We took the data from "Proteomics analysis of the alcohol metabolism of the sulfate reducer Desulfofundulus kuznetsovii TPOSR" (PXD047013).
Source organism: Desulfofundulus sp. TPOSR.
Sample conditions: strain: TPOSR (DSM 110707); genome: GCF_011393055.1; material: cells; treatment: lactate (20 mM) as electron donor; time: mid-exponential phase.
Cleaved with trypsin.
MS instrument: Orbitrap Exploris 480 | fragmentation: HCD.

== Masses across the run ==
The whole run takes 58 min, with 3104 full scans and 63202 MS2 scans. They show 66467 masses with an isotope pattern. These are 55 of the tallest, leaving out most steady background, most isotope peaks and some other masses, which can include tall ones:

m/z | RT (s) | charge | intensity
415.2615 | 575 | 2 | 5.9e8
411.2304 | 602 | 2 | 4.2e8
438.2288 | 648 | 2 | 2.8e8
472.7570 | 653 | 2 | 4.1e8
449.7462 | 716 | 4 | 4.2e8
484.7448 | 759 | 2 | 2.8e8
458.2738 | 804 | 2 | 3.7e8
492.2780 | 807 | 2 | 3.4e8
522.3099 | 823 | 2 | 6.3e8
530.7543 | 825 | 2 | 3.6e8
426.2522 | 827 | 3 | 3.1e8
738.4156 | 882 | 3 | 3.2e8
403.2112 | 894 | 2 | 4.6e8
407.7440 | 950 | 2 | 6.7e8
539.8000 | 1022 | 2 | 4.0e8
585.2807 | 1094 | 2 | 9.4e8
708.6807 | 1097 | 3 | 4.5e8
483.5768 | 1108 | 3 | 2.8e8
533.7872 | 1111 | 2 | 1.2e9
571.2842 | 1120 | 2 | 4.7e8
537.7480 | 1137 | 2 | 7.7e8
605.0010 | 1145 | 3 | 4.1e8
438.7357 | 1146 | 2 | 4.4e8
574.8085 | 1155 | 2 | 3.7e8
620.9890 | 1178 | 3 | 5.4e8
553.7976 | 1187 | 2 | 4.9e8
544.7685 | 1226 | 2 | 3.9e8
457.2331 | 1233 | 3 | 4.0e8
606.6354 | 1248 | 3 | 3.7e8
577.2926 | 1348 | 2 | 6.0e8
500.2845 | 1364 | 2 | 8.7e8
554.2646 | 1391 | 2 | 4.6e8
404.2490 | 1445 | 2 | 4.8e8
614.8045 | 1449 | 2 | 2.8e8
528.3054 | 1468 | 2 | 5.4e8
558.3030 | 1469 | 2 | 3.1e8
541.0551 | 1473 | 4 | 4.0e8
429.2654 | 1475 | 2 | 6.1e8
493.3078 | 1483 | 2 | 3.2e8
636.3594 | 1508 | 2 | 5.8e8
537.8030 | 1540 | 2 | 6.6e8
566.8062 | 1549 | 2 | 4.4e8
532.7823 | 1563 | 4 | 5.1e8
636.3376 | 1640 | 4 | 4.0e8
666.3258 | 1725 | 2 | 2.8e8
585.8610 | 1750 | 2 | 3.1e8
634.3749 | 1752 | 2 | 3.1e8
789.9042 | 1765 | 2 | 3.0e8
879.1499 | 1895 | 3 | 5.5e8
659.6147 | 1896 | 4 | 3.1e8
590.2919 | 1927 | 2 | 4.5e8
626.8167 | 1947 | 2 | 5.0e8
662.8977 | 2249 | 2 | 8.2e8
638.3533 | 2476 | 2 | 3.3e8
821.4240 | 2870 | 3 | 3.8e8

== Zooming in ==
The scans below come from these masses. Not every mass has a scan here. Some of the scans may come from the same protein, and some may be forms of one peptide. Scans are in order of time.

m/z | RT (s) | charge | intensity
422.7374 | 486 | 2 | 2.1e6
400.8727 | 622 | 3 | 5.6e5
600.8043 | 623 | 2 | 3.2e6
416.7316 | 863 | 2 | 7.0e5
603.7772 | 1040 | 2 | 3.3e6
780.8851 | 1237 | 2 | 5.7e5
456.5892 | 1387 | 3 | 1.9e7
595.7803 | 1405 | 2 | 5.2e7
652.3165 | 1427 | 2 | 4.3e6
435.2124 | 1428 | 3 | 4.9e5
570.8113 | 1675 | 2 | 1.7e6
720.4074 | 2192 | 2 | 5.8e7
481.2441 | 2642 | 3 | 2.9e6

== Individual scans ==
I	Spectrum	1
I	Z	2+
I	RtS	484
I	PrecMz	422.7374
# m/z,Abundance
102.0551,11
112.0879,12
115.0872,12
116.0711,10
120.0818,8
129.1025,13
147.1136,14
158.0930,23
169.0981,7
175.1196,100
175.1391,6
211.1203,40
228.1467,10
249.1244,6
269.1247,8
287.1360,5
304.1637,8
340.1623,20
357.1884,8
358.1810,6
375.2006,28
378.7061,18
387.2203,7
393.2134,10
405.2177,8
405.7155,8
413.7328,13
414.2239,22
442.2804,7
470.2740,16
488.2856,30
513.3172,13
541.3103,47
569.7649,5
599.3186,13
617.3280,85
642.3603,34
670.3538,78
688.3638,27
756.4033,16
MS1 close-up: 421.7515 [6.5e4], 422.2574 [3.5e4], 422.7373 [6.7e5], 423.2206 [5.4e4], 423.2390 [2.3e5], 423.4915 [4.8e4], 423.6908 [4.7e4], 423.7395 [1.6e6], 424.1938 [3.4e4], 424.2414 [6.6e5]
Ions assigned: 175.12 [y1 +R], 304.16 [y2 +E], 375.20 [y3 +A], 488.29 [y4 +L], 617.33 [y5 +E], 387.22 [y6(2+) +R], 228.15 [b2 +AR], 357.19 [b3 +E], 470.27 [b4 +L], 541.31 [b5 +A], 670.35 [b6 +E], 158.09 [y1-NH3], 287.14 [y2-NH3], 599.32 [y5-H2O], 756.40 [y6-NH3], 378.71 [y6-NH3(2+)], 211.12 [b2-NH3], 340.16 [b3-NH3], 442.28 [a4], 513.32 [a5], 642.36 [a6], 413.73 [p-H2O(2+)], 414.22 [p-NH3(2+)], 102.06 [immonium E], 112.09 [immonium R-NH3]
Ranked matches:
- ARELAER - 0.95
From: Iron-sulfur cluster-binding protein (SAMN02745219_00336, A0A1M6B7J8, Desulfofundulus thermosubterraneus)

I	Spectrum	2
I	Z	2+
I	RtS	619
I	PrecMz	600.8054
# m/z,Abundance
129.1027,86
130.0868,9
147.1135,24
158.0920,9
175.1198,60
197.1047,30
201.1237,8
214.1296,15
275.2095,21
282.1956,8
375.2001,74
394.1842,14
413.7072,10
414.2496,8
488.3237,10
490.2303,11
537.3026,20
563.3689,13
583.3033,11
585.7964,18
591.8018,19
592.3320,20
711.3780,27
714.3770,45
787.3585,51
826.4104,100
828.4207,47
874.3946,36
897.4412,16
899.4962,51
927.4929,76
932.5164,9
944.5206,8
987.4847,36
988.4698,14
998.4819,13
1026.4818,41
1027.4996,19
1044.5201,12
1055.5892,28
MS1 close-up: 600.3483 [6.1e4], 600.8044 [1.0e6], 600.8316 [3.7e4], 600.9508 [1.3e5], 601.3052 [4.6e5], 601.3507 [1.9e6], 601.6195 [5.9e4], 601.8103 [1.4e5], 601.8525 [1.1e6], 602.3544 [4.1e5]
Ions assigned: 175.12 [y1 +R], 375.20 [y3 +AE], 490.23 [y4 +D], 787.36 [y7 +PAE], 394.18 [y7(2+)], 874.39 [y8 +S], 987.48 [y9 +I], 214.13 [b2 +GR], 414.25 [b4 +IS], 711.38 [b7 +PAE], 826.41 [b8 +D], 413.71 [b8(2+)], 897.44 [b9 +A], 1026.48 [b10 +E], 158.09 [y1-NH3], 197.10 [b2-NH3], 591.80 [p-H2O(2+)], 201.12 [int(IS)]
Ranked matches:
- GRISPAEDAER - 0.99
From: ATPase/GTPase, AAA15 family (SAMN02745219_01149, A0A1M6E8P8, Desulfofundulus thermosubterraneus)
Probable second peptide in the scan: LRSEIDNVKK, 2+, precursor 601.35. Ions: 147.11 [y1], 275.21 [y2], 488.32 [y4], 714.38 [b6], 828.42 [b7], 927.49 [b8], 1055.59 [b9]

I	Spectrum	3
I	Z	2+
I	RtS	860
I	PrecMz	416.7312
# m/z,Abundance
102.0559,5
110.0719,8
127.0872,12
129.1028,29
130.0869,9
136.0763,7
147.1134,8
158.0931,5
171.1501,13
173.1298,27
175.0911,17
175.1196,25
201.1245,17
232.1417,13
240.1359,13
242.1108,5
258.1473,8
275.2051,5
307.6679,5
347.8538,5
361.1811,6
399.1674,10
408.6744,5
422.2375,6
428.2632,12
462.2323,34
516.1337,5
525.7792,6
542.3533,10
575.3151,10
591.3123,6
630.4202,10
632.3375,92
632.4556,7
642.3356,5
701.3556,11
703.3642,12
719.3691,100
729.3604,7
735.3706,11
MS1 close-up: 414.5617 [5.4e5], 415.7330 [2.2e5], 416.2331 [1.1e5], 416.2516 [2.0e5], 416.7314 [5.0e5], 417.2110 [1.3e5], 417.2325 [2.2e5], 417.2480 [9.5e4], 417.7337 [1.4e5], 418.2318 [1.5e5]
Ions assigned: 175.12 [y1 +R], 232.14 [y2 +G], 361.18 [y3 +E], 462.23 [y4 +T], 575.32 [y5 +L], 632.34 [y6 +G], 719.37 [y7 +S], 201.12 [b2 +LS], 258.15 [b3 +G], 158.09 [y1-NH3], 307.67 [y6-H2O(2+)], 701.36 [y7-H2O], 240.14 [b3-H2O], 173.13 [a2], 102.06 [immonium E]
Ranked matches:
- LSGLTEGR - 0.99
From: Iron-sulfur cluster-binding protein (SAMN02745219_00336, A0A1M6B7J8, Desulfofundulus thermosubterraneus)

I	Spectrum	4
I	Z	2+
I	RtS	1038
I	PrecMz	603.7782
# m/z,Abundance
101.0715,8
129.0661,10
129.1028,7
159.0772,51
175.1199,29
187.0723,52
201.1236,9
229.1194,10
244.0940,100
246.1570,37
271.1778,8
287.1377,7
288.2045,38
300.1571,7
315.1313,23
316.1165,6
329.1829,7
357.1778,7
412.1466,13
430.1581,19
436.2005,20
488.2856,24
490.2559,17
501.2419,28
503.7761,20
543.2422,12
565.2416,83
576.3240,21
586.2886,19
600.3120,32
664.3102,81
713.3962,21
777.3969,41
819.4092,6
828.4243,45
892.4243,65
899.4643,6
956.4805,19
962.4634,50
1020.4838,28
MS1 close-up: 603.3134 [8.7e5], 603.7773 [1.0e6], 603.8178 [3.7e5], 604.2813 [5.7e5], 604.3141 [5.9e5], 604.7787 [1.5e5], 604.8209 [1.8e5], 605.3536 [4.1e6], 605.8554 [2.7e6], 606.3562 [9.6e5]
Ions assigned: 175.12 [y1 +R], 436.20 [y3 +M(ox)N], 565.24 [y4 +E], 664.31 [y5 +V], 777.40 [y6 +L], 892.42 [y7 +D], 1020.48 [y9 +GA], 187.07 [b2 +DA], 244.09 [b3 +G], 315.13 [b4 +A], 430.16 [b5 +D], 543.24 [b6 +L], 501.24 [y4-CH4SO], 600.31 [y5-CH4SO], 713.40 [y6-CH4SO], 828.42 [y7-CH4SO], 899.46 [y8-CH4SO], 956.48 [y9-CH4SO], 412.15 [b5-H2O], 159.08 [a2], 287.14 [a4], 101.07 [int(AG-CO)], 129.07 [int(AG)], 201.12 [int(DL-CO)], 229.12 [int(DL)], 300.16 [int(ADL)], 357.18 [int(GADL)]
Ranked matches:
- DAGADLVEM(ox)NR - 0.99
From: Iron-sulfur cluster-binding protein (SAMN02745219_00336, A0A1M6B7J8, Desulfofundulus thermosubterraneus)

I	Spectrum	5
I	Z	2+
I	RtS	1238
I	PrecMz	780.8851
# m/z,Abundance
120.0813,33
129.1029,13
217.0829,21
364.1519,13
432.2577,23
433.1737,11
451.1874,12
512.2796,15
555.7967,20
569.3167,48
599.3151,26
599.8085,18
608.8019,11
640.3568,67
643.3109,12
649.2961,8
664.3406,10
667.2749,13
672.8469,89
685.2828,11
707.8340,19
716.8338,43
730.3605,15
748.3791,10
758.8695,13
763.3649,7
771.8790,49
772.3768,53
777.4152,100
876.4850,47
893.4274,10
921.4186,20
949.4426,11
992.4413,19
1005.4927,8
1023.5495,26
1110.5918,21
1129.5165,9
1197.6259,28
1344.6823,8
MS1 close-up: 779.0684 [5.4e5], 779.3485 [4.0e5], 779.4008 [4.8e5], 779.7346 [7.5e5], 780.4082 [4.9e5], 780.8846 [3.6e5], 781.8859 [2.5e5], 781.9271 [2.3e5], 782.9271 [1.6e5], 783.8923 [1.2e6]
Ions assigned: 432.26 [y3 +REK], 569.32 [y4 +H], 640.36 [y5 +A], 777.42 [y6 +H], 876.49 [y7 +V], 1023.55 [y8 +F], 512.28 [y8(2+)], 1110.59 [y9 +S], 555.80 [y9(2+)], 1197.63 [y10 +S], 599.32 [y10(2+)], 1344.68 [y11 +F], 672.85 [y11(2+)], 730.36 [y12(2+) +D], 217.08 [b2 +TD], 364.15 [b3 +F], 451.19 [b4 +S], 685.28 [b6 +SF], 921.42 [b8 +VH], 992.44 [b9 +A], 1129.52 [b10 +H], 643.31 [b11(2+) +R], 707.83 [b12(2+) +E], 129.10 [y1-H2O], 664.34 [y11-NH3(2+)], 433.17 [b4-H2O], 667.27 [b6-H2O], 771.88 [p-H2O(2+)], 772.38 [p-NH3(2+)], 120.08 [immonium F]
Ranked matches:
- TDFSSFVHAHREK - 0.99
From: Iron-sulfur cluster-binding protein (SAMN02745219_00336, A0A1M6B7J8, Desulfofundulus thermosubterraneus)

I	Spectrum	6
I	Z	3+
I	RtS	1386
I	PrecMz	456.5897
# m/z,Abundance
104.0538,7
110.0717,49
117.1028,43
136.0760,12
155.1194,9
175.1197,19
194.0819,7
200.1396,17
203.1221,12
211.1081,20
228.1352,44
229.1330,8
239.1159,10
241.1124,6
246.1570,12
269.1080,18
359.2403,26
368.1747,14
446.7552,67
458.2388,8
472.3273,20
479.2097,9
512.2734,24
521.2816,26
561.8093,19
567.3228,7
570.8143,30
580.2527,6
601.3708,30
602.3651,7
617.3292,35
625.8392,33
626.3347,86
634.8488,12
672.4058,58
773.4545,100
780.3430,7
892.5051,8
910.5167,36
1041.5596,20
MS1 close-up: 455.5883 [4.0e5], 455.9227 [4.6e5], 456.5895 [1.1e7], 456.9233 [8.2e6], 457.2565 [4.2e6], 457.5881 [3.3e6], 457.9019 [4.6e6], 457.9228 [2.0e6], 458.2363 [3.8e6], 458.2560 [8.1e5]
Ions assigned: 175.12 [y1 +R], 246.16 [y2 +A], 359.24 [y3 +L], 472.33 [y4 +I], 601.37 [y5 +E], 672.41 [y6 +A], 773.45 [y7 +T], 910.52 [y8 +H], 1041.56 [y9 +M], 521.28 [y9(2+)], 570.81 [y10(2+) +V], 634.85 [y11(2+) +Q], 228.14 [b2 +VQ], 458.24 [b4 +VM], 561.81 [b10(2+)], 229.13 [y2-NH3], 892.51 [y8-H2O], 446.76 [y8-H2O(2+)], 512.27 [y9-H2O(2+)], 625.84 [y11-H2O(2+)], 626.33 [y11-NH3(2+)], 211.11 [b2-NH3], 200.14 [a2], 239.12 [int(HT)], 241.11 [int(MH-CO)], 269.11 [int(MH)], 368.17 [int(VMH)], 104.05 [immonium M], 110.07 [immonium H]
Ranked matches:
- VQVMHTAEILAR - 0.99
From: Iron-sulfur cluster-binding protein (SAMN02745219_00336, A0A1M6B7J8, Desulfofundulus thermosubterraneus)

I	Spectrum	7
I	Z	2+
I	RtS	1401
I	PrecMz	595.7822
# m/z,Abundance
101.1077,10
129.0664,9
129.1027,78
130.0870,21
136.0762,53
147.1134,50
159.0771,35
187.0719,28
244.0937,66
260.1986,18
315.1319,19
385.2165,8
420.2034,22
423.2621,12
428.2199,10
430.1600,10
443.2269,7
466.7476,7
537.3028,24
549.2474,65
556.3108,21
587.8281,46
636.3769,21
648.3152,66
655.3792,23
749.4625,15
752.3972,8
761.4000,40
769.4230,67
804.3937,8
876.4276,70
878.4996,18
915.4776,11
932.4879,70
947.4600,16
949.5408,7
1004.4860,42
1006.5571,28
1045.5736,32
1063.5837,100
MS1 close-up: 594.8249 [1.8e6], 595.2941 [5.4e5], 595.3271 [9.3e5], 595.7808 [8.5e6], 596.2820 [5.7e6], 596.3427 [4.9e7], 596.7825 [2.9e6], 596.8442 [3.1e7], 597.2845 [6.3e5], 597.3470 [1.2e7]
Relative to scan 4, the neutral mass is about 15.99 Da lighter. Shared peaks include that scan's b2, b3, b4 and b5. Moved by the same mass: scan 4's y3 to 420.20, y4 to 549.25, y5 to 648.32, y6 to 761.40, y7 to 876.43.
Ions assigned: 420.20 [y3 +MNR], 549.25 [y4 +E], 648.32 [y5 +V], 761.40 [y6 +L], 876.43 [y7 +D], 947.46 [y8 +A], 1004.49 [y9 +G], 187.07 [b2 +DA], 244.09 [b3 +G], 315.13 [b4 +A], 430.16 [b5 +D], 159.08 [a2]
Ranked matches:
- DAGADLVEMNR - 0.99
From: Iron-sulfur cluster-binding protein (SAMN02745219_00336, A0A1M6B7J8, Desulfofundulus thermosubterraneus)
Probable second peptide in the scan: KGGAEIVNYLK, 2+, precursor 596.34. Ions: 147.11 [y1], 260.20 [y2], 423.26 [y3], 443.23 [b5], 537.30 [y4], 556.31 [b6], 636.38 [y5], 655.38 [b7], 749.46 [y6], 769.42 [b8], 878.50 [y7], 932.49 [b9], 949.54 [y8], 1006.56 [y9], 1045.57 [b10], 1063.58 [y10]

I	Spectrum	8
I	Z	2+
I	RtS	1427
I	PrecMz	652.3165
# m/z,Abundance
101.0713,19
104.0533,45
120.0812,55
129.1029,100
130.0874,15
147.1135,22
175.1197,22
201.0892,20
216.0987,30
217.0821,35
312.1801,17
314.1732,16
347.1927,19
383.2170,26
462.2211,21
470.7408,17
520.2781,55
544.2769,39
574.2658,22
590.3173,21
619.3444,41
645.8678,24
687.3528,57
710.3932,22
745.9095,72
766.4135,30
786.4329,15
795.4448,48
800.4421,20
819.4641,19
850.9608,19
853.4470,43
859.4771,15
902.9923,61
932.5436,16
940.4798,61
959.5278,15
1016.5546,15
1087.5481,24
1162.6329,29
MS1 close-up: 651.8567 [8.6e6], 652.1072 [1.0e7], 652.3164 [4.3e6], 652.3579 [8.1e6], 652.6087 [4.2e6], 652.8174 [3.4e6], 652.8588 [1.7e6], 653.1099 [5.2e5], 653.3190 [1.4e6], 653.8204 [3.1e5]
Compared with scan 5, the neutral mass is about 257.14 Da lighter. Recurring here: that scan's b2. Shifted by that mass: scan 5's y3 to 175.12 (y1 here), y4 to 312.18 (y2 here), y5 to 383.22 (y3 here), y6 to 520.28 (y4 here), y7 to 619.34 (y5 here).
Ions assigned: 175.12 [y1 +R], 312.18 [y2 +H], 383.22 [y3 +A], 520.28 [y4 +H], 619.34 [y5 +V], 766.41 [y6 +F], 853.45 [y7 +S], 940.48 [y8 +S], 470.74 [y8(2+)], 1087.55 [y9 +F], 544.28 [y9(2+)], 217.08 [b2 +TD], 120.08 [immonium F]
Ranked matches:
- TDFSSFVHAHR - 0.99
From: Iron-sulfur cluster-binding protein (SAMN02745219_00336, A0A1M6B7J8, Desulfofundulus thermosubterraneus)

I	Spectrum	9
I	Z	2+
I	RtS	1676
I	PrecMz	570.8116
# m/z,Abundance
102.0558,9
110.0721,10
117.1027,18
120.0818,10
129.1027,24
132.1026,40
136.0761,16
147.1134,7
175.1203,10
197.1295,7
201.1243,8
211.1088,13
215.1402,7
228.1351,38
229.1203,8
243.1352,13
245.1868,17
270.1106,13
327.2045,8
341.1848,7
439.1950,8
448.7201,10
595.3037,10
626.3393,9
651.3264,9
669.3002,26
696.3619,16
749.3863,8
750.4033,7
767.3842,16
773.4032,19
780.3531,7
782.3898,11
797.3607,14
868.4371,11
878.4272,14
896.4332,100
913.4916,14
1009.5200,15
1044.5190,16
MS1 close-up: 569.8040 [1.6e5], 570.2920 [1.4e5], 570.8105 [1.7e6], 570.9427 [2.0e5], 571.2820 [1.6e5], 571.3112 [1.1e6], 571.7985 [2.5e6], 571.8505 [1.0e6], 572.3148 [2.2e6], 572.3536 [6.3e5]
Against scan 6, the neutral mass is about 227.14 Da lighter. Recurring here: scan 6's b2. Moved by the same mass: that scan's y3 to 132.10 (y1 here), y4 to 245.19 (y2 here).
Ions assigned: 132.10 [y1 +L], 245.19 [y2 +I], 913.49 [y8], 228.14 [b2 +VQ], 327.20 [b3 +V], 595.30 [b5 +MH], 767.38 [b7 +TA], 896.43 [b8 +E], 448.72 [b8(2+)], 1009.52 [b9 +I], 211.11 [b2-NH3], 749.39 [b7-H2O], 878.43 [b8-H2O], 868.44 [a8], 215.14 [int(EI-CO)], 243.14 [int(EI)], 439.20 [int(HTAE)], 102.06 [immonium E], 110.07 [immonium H]
Ranked matches:
- VQVMHTAEIL - 0.99
From: Iron-sulfur cluster-binding protein (SAMN02745219_00336, A0A1M6B7J8, Desulfofundulus thermosubterraneus)

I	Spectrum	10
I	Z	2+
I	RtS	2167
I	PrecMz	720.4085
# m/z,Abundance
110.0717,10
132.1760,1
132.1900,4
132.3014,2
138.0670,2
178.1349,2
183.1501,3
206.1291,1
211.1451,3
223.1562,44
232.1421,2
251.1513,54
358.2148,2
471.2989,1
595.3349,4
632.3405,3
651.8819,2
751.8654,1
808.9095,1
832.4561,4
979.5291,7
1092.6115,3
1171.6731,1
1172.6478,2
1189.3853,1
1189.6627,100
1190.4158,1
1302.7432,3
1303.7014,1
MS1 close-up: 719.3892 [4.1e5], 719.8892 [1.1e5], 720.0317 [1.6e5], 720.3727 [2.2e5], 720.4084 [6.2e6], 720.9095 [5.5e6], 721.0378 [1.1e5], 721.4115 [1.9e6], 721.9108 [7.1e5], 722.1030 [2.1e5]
Ions assigned: 232.14 [y2 +GR], 632.34 [y6], 832.46 [y8 +LS], 979.53 [y9 +F], 1092.61 [y10 +L], 1189.66 [y11 +P], 595.33 [y11(2+)], 1302.74 [y12 +L], 651.88 [y12(2+)], 251.15 [b2 +HL], 1172.65 [y11-NH3], 223.16 [a2], 183.15 [int(LP-CO)], 211.15 [int(LP)], 358.21 [int(PLF)], 471.30 [int(LPLF)], 110.07 [immonium H]
Ranked matches:
- HLPLFLSGLTEGR - 0.99
From: Iron-sulfur cluster-binding protein (SAMN02745219_00336, A0A1M6B7J8, Desulfofundulus thermosubterraneus)

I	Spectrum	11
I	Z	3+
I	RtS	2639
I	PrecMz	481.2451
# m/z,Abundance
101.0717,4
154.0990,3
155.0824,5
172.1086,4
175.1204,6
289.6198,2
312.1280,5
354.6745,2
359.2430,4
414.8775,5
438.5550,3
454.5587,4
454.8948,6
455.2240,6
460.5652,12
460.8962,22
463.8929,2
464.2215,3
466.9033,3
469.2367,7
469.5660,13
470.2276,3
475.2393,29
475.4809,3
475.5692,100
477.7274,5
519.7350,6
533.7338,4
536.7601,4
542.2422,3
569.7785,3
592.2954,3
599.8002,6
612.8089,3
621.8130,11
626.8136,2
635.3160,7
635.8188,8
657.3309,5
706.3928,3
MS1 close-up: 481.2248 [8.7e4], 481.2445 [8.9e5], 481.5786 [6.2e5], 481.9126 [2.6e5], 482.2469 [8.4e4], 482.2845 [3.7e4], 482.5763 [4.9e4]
Ions assigned: nothing assigned
Ranked matches: no peptide assigned

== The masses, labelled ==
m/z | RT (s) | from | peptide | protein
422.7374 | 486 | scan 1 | ARELAER | Iron-sulfur cluster-binding protein (A0A1M6B7J8)
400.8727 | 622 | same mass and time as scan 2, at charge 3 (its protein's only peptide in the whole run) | GRISPAEDAER | ATPase/GTPase, AAA15 family (A0A1M6E8P8) (rests on one peptide)
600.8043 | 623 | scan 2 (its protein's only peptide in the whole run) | GRISPAEDAER | ATPase/GTPase, AAA15 family (A0A1M6E8P8) (rests on one peptide)
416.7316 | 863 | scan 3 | LSGLTEGR | Iron-sulfur cluster-binding protein (A0A1M6B7J8)
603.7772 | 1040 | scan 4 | DAGADLVEM(ox)NR | Iron-sulfur cluster-binding protein (A0A1M6B7J8)
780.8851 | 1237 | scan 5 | TDFSSFVHAHREK | Iron-sulfur cluster-binding protein (A0A1M6B7J8)
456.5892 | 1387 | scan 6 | VQVMHTAEILAR | Iron-sulfur cluster-binding protein (A0A1M6B7J8)
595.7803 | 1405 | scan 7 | DAGADLVEMNR | Iron-sulfur cluster-binding protein (A0A1M6B7J8)
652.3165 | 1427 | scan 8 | TDFSSFVHAHR | Iron-sulfur cluster-binding protein (A0A1M6B7J8)
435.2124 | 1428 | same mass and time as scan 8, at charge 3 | TDFSSFVHAHR | Iron-sulfur cluster-binding protein (A0A1M6B7J8)
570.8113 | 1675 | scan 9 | VQVMHTAEIL | Iron-sulfur cluster-binding protein (A0A1M6B7J8)
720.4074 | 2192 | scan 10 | HLPLFLSGLTEGR | Iron-sulfur cluster-binding protein (A0A1M6B7J8)
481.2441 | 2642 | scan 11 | unknown | -

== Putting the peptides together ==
- Scans 1, 3, 4, 5, 6, 7, 8, 9 and 10: 8 peptides of Iron-sulfur cluster-binding protein (SAMN02745219_00336, A0A1M6B7J8, Desulfofundulus thermosubterraneus). These scans cover residues 434-446, 573-579, 581-593, 629-639 and 699-710 of its 718 residues.